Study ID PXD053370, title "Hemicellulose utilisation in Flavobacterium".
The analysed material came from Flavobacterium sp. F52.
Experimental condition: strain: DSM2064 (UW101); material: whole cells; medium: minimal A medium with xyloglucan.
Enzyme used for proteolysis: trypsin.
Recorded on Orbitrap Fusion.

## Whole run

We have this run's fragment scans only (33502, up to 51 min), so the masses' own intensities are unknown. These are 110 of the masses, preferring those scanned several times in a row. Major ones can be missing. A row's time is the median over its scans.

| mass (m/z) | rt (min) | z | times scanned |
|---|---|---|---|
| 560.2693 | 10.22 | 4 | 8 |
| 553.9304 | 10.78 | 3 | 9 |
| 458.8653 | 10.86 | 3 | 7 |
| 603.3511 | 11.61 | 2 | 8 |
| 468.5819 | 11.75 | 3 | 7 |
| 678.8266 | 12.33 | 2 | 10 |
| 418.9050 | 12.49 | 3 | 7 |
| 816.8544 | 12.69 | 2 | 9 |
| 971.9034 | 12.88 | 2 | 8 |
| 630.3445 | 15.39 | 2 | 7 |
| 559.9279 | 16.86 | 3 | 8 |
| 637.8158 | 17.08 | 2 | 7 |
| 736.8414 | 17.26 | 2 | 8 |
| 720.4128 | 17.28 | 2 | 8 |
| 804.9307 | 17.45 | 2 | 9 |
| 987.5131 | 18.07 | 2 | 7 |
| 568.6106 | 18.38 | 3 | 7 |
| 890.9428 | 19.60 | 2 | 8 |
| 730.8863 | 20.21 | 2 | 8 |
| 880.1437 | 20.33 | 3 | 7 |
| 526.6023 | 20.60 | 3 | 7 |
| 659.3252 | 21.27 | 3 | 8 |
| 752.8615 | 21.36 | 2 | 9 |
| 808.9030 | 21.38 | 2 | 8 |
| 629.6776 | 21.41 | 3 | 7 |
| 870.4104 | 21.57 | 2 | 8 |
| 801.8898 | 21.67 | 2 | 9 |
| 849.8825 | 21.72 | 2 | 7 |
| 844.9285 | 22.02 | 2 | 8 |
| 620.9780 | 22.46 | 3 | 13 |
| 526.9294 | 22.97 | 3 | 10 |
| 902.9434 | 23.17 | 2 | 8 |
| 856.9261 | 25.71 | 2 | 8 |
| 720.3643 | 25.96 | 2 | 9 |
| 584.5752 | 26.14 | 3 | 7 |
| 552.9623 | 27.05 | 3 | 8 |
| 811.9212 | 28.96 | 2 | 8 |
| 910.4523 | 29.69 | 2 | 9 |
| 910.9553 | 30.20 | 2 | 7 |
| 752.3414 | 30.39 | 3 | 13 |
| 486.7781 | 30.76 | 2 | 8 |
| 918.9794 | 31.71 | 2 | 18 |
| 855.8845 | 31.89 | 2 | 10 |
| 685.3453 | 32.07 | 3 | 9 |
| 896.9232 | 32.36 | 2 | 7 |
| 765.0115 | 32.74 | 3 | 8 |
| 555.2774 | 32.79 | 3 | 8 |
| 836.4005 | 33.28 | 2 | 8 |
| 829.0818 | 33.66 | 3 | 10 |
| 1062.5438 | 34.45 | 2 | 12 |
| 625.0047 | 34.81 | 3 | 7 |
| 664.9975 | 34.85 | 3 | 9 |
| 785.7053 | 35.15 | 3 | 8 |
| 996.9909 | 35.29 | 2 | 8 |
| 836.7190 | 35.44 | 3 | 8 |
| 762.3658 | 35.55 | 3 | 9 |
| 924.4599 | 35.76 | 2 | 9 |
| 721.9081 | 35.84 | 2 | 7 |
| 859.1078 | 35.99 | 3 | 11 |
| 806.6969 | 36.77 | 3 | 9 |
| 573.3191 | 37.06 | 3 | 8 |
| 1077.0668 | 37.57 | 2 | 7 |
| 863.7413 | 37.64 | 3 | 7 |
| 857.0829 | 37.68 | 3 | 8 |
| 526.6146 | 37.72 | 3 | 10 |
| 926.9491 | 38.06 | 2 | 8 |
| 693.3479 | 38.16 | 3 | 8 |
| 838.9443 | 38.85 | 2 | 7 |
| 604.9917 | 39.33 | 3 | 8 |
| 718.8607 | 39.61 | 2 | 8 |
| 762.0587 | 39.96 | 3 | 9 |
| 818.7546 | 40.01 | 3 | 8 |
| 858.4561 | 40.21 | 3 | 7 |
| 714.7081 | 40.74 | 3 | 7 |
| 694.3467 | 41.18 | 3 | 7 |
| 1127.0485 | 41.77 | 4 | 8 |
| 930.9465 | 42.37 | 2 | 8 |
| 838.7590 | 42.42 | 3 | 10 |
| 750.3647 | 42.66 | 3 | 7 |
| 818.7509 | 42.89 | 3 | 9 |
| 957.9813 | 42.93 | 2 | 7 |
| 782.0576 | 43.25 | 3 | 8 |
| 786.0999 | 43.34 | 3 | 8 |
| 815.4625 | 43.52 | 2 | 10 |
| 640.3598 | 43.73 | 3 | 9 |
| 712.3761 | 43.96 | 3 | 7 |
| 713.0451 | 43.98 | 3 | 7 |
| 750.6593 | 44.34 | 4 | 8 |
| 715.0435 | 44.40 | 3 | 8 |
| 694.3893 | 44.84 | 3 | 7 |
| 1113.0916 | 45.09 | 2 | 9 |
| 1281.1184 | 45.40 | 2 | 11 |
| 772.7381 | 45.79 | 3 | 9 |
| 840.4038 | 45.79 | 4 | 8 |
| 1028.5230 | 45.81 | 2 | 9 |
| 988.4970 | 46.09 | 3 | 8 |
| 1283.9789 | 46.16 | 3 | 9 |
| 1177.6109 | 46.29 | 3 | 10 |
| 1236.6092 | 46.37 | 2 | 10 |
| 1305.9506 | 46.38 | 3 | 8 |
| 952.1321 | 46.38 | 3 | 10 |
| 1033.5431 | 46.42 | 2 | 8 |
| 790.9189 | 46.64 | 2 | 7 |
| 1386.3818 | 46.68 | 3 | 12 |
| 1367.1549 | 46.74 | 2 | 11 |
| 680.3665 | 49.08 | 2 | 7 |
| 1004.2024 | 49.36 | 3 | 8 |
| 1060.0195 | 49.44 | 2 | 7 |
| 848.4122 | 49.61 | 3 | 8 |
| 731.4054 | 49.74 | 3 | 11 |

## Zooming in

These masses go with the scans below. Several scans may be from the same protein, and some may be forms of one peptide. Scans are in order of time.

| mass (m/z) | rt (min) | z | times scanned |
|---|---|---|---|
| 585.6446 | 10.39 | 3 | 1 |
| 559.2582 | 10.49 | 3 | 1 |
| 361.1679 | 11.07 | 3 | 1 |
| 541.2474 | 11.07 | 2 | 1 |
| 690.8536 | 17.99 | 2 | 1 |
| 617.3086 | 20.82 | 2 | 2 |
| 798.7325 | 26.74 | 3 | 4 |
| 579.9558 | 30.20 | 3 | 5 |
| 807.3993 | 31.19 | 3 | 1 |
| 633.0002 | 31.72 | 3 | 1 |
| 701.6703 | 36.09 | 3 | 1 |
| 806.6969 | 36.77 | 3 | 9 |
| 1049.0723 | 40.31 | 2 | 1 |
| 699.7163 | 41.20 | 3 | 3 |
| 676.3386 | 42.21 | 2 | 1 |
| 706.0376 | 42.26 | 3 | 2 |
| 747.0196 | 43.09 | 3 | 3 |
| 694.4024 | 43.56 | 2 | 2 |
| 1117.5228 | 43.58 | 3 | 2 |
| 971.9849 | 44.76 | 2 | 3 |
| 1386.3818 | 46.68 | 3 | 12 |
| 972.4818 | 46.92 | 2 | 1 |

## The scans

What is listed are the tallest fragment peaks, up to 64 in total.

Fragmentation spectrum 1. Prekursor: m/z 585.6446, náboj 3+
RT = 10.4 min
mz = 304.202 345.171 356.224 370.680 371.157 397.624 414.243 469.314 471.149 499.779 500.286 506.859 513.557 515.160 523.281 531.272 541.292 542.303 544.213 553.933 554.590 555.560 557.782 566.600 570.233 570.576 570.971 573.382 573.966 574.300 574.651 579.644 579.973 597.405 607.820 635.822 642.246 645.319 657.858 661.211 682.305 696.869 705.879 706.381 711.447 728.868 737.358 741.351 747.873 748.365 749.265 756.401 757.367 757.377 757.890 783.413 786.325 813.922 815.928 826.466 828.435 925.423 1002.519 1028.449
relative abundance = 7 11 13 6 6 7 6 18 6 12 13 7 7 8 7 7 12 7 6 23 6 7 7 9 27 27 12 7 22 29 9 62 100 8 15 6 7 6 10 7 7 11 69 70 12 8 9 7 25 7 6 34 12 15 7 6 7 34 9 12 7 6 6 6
Putative peptide: no confident match

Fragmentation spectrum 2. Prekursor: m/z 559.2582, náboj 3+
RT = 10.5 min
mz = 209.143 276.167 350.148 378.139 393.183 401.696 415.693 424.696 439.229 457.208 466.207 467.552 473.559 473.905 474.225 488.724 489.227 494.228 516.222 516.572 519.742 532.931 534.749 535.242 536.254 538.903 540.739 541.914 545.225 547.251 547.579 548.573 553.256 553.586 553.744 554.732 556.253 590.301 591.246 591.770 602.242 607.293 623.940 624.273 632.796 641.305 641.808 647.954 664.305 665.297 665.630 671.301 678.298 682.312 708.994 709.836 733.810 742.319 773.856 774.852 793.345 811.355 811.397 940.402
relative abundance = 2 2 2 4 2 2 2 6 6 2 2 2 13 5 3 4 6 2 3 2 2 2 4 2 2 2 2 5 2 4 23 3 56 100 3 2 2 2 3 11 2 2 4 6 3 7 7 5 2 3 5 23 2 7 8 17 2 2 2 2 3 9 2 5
Putative peptide: QEHVNKEEENYTR, probability 99%
Annotation: 553.586: precursor-NH3+++; 553.256: precursor-H2O+++; 709.836: y11++; 473.559: y11+++; 591.770: y9++; 811.355: y6; 682.312: y5; 641.808: y10++ isotope; 641.305: y10++; 424.696: b7-NH3++; 439.229: y3; 940.402: y7; 534.749: y8++; 488.724: b8-H2O++; 378.139: b3-NH3; 553.744: b9-NH3++; 793.345: y6-H2O; 591.246: b5-NH3; 632.796: y10-NH3++; 276.167: y2; 516.572: y12+++; 742.319: b12-H2O++; 664.305: y5-H2O

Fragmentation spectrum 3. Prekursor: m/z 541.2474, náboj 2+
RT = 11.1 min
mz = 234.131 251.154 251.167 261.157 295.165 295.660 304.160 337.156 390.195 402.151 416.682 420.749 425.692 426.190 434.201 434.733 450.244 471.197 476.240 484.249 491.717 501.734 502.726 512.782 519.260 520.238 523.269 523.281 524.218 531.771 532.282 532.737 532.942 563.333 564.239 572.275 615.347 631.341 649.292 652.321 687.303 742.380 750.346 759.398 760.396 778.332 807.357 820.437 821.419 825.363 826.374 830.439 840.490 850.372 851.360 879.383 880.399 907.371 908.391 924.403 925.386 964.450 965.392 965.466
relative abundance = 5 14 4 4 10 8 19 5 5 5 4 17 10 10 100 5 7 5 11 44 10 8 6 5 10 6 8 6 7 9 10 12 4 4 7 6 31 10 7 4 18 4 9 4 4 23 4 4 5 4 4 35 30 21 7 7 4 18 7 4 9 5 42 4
Putative peptide: VDYDREER, probability 99%
Annotation: 434.201: y6++; 965.392: y7-NH3; 778.332: b6; 850.372: y6-NH3; 304.160: y2; 907.371: b7; 687.303: y5-NH3; 532.737: precursor-NH3++; 426.190: y6-NH3++ isotope; 425.692: y6-NH3++; 491.717: y7++; 879.383: a7; 649.292: b5; 564.239: internal YDRE; 572.275: y4-NH3

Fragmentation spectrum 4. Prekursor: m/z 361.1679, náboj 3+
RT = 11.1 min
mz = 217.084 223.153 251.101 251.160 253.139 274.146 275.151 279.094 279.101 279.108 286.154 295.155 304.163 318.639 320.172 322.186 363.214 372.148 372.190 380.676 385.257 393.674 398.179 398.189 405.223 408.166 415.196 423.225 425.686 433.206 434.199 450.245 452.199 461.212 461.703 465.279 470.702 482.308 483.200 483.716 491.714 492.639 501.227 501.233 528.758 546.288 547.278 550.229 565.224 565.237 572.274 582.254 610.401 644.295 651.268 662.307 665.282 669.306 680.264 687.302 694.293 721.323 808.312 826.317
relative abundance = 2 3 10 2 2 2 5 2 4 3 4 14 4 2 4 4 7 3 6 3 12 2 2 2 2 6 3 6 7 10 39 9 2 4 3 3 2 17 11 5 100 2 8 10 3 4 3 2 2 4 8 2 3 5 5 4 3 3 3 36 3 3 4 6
Same neutral mass as scan 3, at another charge and at about the same time. Shared peaks include that scan's y2, y6++ and y7++.
Putative peptide: VDYDREER, probability 99%
Annotation: 491.714: y7++; 434.199: y6++; 687.302: y5-NH3; 295.155: y4++; 483.200: y7-NH3++; 433.206: y3; 572.274: y4-NH3; 425.686: y6-NH3++; 286.154: y2-H2O; 304.163: y2; 415.196: y3-H2O

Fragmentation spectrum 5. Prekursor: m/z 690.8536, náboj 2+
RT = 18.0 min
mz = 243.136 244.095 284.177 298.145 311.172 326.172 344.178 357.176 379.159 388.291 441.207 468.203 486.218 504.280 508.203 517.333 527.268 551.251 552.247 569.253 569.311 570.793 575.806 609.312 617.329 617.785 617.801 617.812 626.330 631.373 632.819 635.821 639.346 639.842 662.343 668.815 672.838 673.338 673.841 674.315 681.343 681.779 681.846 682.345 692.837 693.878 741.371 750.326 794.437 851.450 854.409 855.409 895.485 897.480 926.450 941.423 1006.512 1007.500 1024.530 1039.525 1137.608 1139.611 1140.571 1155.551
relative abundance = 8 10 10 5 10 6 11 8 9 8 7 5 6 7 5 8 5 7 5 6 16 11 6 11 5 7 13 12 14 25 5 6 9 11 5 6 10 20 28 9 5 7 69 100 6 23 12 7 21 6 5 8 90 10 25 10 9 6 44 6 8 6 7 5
Putative peptide: ENLETYNELKK, probability 99%
Annotation: 682.345: precursor-NH3++; 895.485: y7; 681.846: precursor-H2O++; 1024.530: y8; 631.373: y5; 794.437: y6; 569.311: y9++; 626.330: y10++; 617.801: b10++; 617.812: y10-NH3++; 244.095: b2; 379.159: internal TYN; 1006.512: y8-H2O; 517.333: y4; 388.291: y3; 1137.608: y9; 357.176: b3; 750.326: b6; 486.218: b4; 1007.500: y8-NH3; 569.253: b5-H2O; 468.203: b4-H2O; 508.203: internal ETYN; 617.329: y10-H2O++

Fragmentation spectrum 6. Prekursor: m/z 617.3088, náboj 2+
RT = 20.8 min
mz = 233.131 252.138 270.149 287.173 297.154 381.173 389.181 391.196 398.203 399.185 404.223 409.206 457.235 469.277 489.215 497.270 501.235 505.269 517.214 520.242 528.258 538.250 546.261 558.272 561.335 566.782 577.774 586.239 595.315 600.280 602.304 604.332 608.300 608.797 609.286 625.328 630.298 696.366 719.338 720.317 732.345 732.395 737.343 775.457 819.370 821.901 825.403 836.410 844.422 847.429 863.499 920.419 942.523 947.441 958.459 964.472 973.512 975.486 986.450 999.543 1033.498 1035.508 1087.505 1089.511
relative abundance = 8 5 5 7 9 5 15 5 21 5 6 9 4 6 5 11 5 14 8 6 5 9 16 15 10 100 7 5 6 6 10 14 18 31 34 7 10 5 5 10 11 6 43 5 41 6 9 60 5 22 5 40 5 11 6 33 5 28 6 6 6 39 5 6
Putative peptide: TPAQVQAEFDK, probability 99%
Annotation: 566.782: y10++; 836.410: y7; 737.343: y6; 1035.508: y9; 609.286: y5; 964.472: y8; 608.797: precursor-NH3++; 398.203: b4; 608.300: precursor-H2O++; 558.272: y10-NH3++; 497.270: b5; 947.441: y8-NH3; 720.317: y6-NH3; 409.206: y3; 538.250: y4; 825.403: b8; 297.154: internal PAQ; 625.328: b6; 469.277: a5; 595.315: internal PAQVQA; 520.242: y4-H2O; 1087.505: b10; 719.338: y6-H2O; 381.173: b4-NH3; 391.196: y3-H2O; 270.149: b3; 696.366: b7

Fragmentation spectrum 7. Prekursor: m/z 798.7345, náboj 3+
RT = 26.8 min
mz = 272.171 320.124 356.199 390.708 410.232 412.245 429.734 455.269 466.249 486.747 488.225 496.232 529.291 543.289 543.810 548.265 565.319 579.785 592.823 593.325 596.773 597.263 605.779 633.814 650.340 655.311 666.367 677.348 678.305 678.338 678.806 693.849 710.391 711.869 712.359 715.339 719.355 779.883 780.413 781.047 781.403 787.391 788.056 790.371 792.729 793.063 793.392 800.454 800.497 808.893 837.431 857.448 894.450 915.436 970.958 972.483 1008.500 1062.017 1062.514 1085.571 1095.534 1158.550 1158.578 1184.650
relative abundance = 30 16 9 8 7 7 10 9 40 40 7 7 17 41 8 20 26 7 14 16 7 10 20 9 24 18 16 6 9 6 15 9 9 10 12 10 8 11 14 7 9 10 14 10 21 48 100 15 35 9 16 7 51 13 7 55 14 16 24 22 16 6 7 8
Putative peptide: LANRPSAFDLVDSNGGNTVGHPR, probability 99%
Annotation: 793.392: precursor-NH3+++ isotope; 972.483: b9; 894.450: y9; 793.063: precursor-NH3+++; 543.289: b10++; 486.747: b9++; 466.249: y4; 272.171: y2; 565.319: y5; 650.340: b12++; 1062.514: b21++ isotope; 1085.571: b10; 792.729: precursor-H2O+++; 548.265: y11++; 605.779: y12++; 655.311: y13++; 837.431: y8; 666.367: y6; 1062.017: b21++; 593.325: b11++ isotope; 1095.534: y11; 1008.500: y10; 592.823: b11++; 780.413: y7; 915.436: b18++; 597.263: y12-NH3++; 711.869: y14++; 693.849: b13++; 455.269: b4; 710.391: b7; 390.708: y7++; 1184.650: b11; 496.232: y10-NH3++; 596.773: y12-H2O++; 857.448: b8

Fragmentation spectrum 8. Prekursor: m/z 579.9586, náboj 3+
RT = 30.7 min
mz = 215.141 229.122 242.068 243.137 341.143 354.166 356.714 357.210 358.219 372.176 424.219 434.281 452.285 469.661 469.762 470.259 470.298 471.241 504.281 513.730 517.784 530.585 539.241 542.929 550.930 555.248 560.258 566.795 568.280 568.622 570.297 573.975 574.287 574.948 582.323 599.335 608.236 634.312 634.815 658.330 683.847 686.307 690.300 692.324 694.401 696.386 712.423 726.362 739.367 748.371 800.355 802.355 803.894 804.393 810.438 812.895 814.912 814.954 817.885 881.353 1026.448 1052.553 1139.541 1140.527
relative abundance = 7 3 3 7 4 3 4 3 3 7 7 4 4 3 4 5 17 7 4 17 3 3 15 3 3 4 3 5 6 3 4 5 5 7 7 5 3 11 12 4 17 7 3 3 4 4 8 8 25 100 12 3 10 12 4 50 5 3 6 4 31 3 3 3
Putative peptide: LEEVKIPENFDYNK, probability 99%
Annotation: 748.371: y12++; 812.895: y13++; 1026.448: y8; 739.367: b12++; 683.847: y11++; 470.298: internal EVKI; 513.730: y8++; 539.241: y4; 634.815: y10++ isotope; 800.355: y6; 804.393: y13-NH3++; 634.312: y10++; 803.894: y13-H2O++; 712.423: b6; 372.176: b3; 215.141: a2; 582.323: b5-NH3; 686.307: y5; 424.219: y3; 243.137: b2; 471.241: b4; 599.335: b5; 574.287: precursor-NH3+++; 469.762: b8++; 694.401: b6-H2O; 341.143: internal PEN; 356.714: b6++; 1052.553: b9; 1139.541: y9; 517.784: b9-H2O++; 357.210: internal EVK; 354.166: b3-H2O

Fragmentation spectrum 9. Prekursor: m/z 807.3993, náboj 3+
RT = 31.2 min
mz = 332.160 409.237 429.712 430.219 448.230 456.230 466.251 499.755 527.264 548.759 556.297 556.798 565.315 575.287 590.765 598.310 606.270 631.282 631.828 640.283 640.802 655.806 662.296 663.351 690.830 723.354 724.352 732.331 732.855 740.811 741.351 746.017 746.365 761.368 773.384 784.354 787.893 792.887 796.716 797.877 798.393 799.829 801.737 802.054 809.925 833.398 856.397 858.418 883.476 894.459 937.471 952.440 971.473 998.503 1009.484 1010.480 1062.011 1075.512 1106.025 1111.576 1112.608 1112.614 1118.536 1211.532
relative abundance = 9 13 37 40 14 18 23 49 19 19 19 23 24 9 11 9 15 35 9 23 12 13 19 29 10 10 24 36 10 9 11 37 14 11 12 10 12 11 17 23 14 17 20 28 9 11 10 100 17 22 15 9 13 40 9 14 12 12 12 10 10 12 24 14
Putative peptide: unassigned

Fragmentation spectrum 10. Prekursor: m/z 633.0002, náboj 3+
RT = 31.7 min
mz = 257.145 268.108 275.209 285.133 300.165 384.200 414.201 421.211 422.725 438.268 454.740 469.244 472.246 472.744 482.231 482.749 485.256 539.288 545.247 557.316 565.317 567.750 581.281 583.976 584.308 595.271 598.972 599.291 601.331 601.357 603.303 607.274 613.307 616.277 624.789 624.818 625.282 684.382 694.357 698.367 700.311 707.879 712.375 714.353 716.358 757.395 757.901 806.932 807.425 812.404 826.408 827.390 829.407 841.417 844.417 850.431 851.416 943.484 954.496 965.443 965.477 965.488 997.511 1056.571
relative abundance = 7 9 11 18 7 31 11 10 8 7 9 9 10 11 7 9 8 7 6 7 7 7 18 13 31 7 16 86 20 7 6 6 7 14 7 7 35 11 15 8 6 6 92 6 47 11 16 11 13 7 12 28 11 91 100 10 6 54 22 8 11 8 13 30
Putative peptide: FHVTNIELVQDYYKK, probability 99%
Annotation: 844.417: y6; 712.375: b6; 841.417: b7; 599.291: b5; 943.484: y7; 716.358: y5; 584.308: y4-NH3; 384.200: b3; 1056.571: y8; 827.390: y6-NH3; 954.496: b8; 601.331: y4; 285.133: b2; 581.281: b5-H2O; 757.901: y12++ isotope; 694.357: b6-H2O; 583.976: y14+++; 826.408: y6-H2O; 684.382: a6; 757.395: y12++; 414.201: y6-NH3++; 806.932: y13++; 275.209: y2; 472.744: y7++ isotope; 472.246: y7++; 421.211: b7++; 469.244: b8-NH3++; 438.268: y3

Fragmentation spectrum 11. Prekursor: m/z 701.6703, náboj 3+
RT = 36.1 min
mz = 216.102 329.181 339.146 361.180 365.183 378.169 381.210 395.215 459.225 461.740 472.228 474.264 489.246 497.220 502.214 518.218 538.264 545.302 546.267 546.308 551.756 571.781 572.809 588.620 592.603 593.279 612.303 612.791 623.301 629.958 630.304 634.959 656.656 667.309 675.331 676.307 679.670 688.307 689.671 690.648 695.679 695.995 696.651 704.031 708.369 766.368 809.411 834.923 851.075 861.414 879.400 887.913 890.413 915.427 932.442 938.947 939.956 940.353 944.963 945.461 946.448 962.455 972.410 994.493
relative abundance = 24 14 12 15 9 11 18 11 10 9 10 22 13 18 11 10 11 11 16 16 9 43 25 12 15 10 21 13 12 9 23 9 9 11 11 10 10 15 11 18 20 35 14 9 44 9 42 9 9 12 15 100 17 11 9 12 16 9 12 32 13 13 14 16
Putative peptide: TNLPTAIHADVDWNMYNK, probability 60%
Annotation: 887.913: y15++; 695.995: precursor-NH3+++; 216.102: b2; 695.679: precursor-H2O+++; 879.400: y15-NH3++; 329.181: b3; 766.368: b14-NH3++

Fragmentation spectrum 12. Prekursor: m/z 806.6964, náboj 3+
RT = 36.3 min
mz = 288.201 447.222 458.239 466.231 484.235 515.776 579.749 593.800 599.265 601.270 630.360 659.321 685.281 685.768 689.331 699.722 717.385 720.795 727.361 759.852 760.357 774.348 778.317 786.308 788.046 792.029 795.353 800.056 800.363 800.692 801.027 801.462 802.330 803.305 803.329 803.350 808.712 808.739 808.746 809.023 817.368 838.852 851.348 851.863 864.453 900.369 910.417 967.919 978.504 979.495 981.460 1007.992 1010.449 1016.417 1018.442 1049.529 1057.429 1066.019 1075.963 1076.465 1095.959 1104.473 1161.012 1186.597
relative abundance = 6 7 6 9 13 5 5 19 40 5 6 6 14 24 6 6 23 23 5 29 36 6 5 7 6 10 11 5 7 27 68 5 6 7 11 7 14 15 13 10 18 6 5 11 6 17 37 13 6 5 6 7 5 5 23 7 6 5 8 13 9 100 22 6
Putative peptide: unidentified

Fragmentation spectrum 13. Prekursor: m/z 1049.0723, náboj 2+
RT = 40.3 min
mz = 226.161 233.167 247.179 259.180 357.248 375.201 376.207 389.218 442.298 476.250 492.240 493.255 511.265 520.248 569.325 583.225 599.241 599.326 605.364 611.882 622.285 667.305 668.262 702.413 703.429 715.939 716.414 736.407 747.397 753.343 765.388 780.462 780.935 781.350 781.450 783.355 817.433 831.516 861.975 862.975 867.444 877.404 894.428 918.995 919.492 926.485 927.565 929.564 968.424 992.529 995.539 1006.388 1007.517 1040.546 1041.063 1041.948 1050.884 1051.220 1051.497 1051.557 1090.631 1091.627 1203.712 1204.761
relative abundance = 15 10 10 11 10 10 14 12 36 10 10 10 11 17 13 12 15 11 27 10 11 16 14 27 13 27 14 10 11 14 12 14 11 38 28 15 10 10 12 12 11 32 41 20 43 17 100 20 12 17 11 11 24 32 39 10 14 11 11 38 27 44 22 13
Putative peptide: LFNYENILYPKPYPVVK, probability 99%
Annotation: 927.565: y8; 919.492: y15++ isotope; 894.428: b7; 781.350: b6; 442.298: y4; 877.404: b7-NH3; 1090.631: y9; 605.364: y5; 702.413: y6; 1007.517: b8; 1203.712: y10; 918.995: y15++; 926.485: b15++; 992.529: y16++; 520.248: b4-H2O; 667.305: b5; 861.975: y14++; 389.218: internal YPK; 233.167: a2; 375.201: b3

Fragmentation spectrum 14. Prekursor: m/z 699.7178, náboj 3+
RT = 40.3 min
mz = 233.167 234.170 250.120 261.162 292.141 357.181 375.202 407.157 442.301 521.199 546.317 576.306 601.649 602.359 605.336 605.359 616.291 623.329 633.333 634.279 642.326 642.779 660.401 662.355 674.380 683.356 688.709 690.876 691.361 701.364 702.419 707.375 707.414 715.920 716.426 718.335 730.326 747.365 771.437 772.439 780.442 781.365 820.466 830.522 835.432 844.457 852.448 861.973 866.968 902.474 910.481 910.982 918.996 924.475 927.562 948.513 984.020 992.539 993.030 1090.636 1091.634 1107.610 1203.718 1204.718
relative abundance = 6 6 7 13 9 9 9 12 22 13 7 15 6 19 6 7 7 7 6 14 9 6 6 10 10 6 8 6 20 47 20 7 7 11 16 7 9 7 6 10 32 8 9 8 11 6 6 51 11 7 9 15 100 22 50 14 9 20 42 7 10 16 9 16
Same neutral mass as scan 13, at another charge and at about the same time. Recurring here: that scan's y5, y6, y8, y9, y10, y14++, y15++ and y16++.
Putative peptide: LFNYENILYPKPYPVVK, probability 99%
Annotation: 918.996: y15++; 861.973: y14++; 927.562: y8; 780.442: y13++; 442.301: y4; 702.419: y6; 992.539: y16++; 602.359: y10++; 716.426: y12++ isotope; 910.982: y15-NH3++ isotope; 521.199: internal NYEN; 261.162: b2; 407.157: internal NYE; 715.920: y12++; 375.202: b3; 910.481: y15-NH3++; 1203.718: y10; 984.020: y16-NH3++; 781.365: b6; 830.522: y7; 707.414: y12-NH3++; 605.359: y5; 1090.636: y9; 233.167: a2; 771.437: y13-H2O++

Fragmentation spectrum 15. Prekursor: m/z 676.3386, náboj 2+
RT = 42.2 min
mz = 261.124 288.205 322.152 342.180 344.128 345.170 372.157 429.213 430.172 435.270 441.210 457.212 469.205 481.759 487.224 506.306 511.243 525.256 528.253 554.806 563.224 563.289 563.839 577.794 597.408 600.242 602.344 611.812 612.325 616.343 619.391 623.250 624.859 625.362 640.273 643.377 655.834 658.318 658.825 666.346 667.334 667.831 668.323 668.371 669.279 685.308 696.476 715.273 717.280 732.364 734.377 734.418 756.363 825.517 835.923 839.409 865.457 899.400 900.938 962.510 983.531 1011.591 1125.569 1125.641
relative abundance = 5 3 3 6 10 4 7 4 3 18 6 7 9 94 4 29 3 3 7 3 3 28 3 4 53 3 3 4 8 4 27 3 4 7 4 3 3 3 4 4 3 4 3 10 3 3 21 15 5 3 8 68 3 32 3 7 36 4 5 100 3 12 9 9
Putative peptide: EPYPMDLAFLR, probability 99%
Annotation: 962.510: y8; 481.759: y8++; 734.418: y6; 865.457: y7; 506.306: y4; 563.289: y9++; 619.391: y5; 435.270: y3; 715.273: b6-H2O; 344.128: internal PMD; 469.205: b4-H2O; 1125.569: y9; 372.157: b3-H2O; 457.212: internal PMDL; 261.124: internal PY; 611.812: y10++; 667.831: precursor-NH3++; 899.400: b8-H2O; 600.242: b5-H2O; 667.334: precursor-H2O++; 288.205: y2

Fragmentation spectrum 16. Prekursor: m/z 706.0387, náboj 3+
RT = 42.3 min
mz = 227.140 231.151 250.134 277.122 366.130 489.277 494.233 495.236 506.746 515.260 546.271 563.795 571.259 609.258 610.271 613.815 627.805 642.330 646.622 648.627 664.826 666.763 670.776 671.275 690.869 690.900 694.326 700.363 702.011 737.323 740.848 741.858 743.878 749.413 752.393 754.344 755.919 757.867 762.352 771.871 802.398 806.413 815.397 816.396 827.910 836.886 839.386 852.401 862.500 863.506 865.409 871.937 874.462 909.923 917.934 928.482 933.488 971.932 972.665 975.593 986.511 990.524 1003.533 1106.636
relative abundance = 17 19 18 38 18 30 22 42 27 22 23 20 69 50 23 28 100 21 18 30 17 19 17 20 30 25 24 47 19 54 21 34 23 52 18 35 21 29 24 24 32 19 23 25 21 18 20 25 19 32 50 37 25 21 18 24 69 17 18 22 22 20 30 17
Putative peptide: HLNEDQKFELIDFLINK, probability 99%
Annotation: 627.805: b10++; 571.259: b9++; 933.488: y15++; 737.323: b6; 749.413: y6; 609.258: b5; 865.409: b7; 700.363: precursor-NH3+++; 871.937: b14++; 741.858: b12++; 506.746: b8++; 928.482: b15++; 815.397: b13++; 494.233: b4; 975.593: y8; 862.500: y7

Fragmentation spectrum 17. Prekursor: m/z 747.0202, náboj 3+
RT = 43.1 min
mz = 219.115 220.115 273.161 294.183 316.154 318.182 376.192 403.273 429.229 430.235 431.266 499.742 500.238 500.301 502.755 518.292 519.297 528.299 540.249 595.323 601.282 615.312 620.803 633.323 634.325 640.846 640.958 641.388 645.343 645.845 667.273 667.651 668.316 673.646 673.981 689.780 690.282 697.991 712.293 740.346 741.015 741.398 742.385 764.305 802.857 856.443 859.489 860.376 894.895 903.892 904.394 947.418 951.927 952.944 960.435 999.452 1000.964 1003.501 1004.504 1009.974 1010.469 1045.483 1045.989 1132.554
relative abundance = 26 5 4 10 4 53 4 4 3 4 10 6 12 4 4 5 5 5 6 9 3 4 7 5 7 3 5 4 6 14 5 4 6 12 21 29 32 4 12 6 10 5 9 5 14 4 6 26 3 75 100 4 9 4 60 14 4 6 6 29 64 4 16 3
Putative peptide: unassigned
Part of the spectrum fits: FAVLSDILGDEDHLGDMDFK (3+, m/z 746.35): 219.115: b2; 294.183: y2; 318.182: b3; 431.266: b4; 540.249: y4; 633.323: b6; 712.293: y6; 859.489: b8

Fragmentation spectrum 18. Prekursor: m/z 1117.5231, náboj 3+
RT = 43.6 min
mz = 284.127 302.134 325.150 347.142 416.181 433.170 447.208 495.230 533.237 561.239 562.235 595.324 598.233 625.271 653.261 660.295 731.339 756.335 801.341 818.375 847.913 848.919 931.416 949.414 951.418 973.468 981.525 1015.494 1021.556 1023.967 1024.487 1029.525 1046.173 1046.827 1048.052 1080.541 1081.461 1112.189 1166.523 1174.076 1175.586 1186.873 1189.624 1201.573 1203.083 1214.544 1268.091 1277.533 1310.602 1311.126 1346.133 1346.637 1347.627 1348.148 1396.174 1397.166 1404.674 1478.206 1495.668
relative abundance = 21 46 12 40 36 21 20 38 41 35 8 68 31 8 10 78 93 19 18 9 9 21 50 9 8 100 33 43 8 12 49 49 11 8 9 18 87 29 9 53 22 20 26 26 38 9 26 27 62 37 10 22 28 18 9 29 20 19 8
Putative peptide: DVSMQVASMGADTLSYKDFDPAFVESELAAR, probability 90%
Annotation: 731.339: b7; 1081.461: b20++; 660.295: b6; 595.324: y11++; 1310.602: y24++; 931.416: b9-H2O; 1029.525: y18++; 302.134: b3; 533.237: a5; 561.239: b5; 1189.624: y11; 1201.573: y22++; 1346.637: y25++ isotope; 433.170: b4; 284.127: b3-H2O; 801.341: b8-NH3; 1023.967: b19++; 1346.133: y25++; 818.375: b8; 847.913: y15++; 949.414: b9

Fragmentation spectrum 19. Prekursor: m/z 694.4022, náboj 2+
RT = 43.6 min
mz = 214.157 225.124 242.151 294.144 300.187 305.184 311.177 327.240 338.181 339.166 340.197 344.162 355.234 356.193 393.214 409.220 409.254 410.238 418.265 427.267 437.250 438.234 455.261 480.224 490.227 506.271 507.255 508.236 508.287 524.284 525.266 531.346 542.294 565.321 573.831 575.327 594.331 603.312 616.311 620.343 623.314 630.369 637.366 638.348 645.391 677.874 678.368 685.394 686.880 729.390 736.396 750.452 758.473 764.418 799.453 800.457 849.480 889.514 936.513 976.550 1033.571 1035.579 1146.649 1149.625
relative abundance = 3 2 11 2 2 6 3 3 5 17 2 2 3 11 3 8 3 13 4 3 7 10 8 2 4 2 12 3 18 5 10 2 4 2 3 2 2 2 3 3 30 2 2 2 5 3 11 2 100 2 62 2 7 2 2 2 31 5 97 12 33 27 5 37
Putative peptide: AGLIGSMLNIIGTK, probability 99%
Annotation: 1033.571: y10; 508.287: y10-H2O++; 976.550: y9; 242.151: b3; 758.473: y7; 305.184: y3; 889.514: y8; 1146.649: y11; 645.391: y6; 418.265: y4; 327.240: a4; 573.831: y11++; 214.157: a3; 355.234: b4; 685.394: precursor-H2O++; 531.346: y5; 630.369: y12++; 565.321: y11-NH3++

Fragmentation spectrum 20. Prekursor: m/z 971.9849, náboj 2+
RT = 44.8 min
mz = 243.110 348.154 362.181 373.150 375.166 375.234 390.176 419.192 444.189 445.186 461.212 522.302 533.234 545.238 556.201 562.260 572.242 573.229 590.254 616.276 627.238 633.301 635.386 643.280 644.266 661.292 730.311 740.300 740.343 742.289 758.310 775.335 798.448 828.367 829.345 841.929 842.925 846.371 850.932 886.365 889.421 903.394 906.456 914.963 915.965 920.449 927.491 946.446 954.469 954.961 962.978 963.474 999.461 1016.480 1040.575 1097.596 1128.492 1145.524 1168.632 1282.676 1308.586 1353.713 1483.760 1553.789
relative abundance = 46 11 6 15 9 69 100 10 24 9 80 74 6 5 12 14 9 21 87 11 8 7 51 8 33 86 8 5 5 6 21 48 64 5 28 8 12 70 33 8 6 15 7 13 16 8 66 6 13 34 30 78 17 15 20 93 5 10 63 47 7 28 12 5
Putative peptide: NQFAEANAGLEYLFSLR, probability 99%
Annotation: 390.176: b3; 1097.596: y9; 590.254: b5; 661.292: b6; 461.212: b4; 963.474: precursor-NH3++; 522.302: y4; 846.371: b8; 375.234: y3; 927.491: y7; 798.448: y6; 1168.632: y10; 635.386: y5; 775.335: b7; 1282.676: y11; 243.110: b2; 644.266: b6-NH3; 850.932: y15++; 962.978: precursor-H2O++; 829.345: b8-NH3; 1353.713: y12; 444.189: b4-NH3; 573.229: b5-NH3; 758.310: b7-NH3; 1040.575: y8; 1016.480: b10; 903.394: b9; 373.150: b3-NH3; 562.260: a5; 914.963: y16++; 348.154: internal FAE; 1145.524: b11; 419.192: internal FAEA; 572.242: b5-H2O; 886.365: b9-NH3; 643.280: b6-H2O; 841.929: y15-H2O++; 633.301: a6; 906.456: y16-NH3++; 1308.586: b12; 362.181: a3; 828.367: b8-H2O; 1128.492: b11-NH3; 1553.789: y14

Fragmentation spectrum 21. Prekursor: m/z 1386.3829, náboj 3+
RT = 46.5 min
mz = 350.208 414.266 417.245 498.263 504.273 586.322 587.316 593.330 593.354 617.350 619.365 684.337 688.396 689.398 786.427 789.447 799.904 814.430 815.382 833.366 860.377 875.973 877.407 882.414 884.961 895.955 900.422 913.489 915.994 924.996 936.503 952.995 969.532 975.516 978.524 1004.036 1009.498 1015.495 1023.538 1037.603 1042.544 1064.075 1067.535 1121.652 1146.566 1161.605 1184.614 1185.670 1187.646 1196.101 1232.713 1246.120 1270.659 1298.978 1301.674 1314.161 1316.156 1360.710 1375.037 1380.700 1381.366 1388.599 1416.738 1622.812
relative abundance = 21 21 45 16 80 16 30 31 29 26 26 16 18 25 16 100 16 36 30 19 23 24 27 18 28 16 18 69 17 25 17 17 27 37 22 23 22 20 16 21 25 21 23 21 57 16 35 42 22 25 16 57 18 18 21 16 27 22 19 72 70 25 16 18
Putative peptide: unknown

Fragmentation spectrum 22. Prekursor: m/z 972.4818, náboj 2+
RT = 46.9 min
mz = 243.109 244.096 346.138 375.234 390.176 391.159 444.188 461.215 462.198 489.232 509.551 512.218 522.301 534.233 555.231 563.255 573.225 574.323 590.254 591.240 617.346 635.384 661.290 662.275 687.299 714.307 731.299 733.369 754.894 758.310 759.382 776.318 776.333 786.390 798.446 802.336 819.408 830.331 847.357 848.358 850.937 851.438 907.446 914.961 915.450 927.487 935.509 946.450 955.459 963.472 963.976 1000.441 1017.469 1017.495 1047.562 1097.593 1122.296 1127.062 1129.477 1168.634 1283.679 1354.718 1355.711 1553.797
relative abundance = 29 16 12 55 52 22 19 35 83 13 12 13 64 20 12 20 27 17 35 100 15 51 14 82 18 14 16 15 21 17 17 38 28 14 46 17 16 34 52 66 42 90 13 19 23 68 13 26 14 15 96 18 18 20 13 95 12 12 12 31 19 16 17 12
Against scan 20, the neutral mass is about 0.99 Da heavier. Recurring here: that scan's y5, y6, y7, y9, y10, y14, y15++ and y16++. Moved by the same mass: that scan's b3 to 391.159, b4 to 462.198, b5 to 591.240, b6 to 662.275, b7 to 776.318.
Putative peptide: N[+0.9840]QFAEANAGLEYLFSLR, probability 75%; alternatively NQFAEAN[+0.9840]AGLEYLFSLR, probability 25%
Annotation (top candidate): 591.240: b5; 1097.593: y9; 462.198: b4; 662.275: b6; 927.487: y7; 522.301: y4; 375.234: y3; 847.357: b8; 635.384: y5; 798.446: y6; 850.937: y15++; 776.318: b7; 830.331: b8-NH3; 1168.634: y10; 243.109: internal NAG; 573.225: b5-H2O; 391.159: b3; 444.188: b4-H2O; 914.961: y16++; 1000.441: b10-NH3; 1017.469: b10; 758.310: b7-H2O; 244.096: b2; 733.369: y13-NH3++; 963.472: precursor-H2O++; 1129.477: b11-NH3; 1553.797: y14

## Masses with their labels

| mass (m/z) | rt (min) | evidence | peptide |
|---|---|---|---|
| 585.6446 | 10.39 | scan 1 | not assigned |
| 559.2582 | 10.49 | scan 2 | QEHVNKEEENYTR |
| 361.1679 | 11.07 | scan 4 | VDYDREER |
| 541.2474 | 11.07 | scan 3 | VDYDREER |
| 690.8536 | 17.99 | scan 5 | ENLETYNELKK |
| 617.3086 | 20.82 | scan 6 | TPAQVQAEFDK |
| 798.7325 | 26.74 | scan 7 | LANRPSAFDLVDSNGGNTVGHPR |
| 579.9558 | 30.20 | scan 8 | LEEVKIPENFDYNK |
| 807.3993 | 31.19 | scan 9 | not assigned |
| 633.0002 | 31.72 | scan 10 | FHVTNIELVQDYYKK |
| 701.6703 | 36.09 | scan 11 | TNLPTAIHADVDWNMYNK (uncertain) |
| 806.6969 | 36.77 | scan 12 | not assigned |
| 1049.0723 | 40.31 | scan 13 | LFNYENILYPKPYPVVK |
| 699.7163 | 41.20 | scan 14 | LFNYENILYPKPYPVVK |
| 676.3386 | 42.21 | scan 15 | EPYPMDLAFLR |
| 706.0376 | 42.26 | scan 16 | HLNEDQKFELIDFLINK |
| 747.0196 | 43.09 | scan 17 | not assigned |
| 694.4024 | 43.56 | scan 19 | AGLIGSMLNIIGTK |
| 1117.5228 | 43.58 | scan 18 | DVSMQVASMGADTLSYKDFDPAFVESELAAR |
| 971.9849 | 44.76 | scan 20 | NQFAEANAGLEYLFSLR |
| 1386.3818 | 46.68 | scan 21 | not assigned |
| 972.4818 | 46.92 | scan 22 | N[+0.9840]QFAEANAGLEYLFSLR (site uncertain) |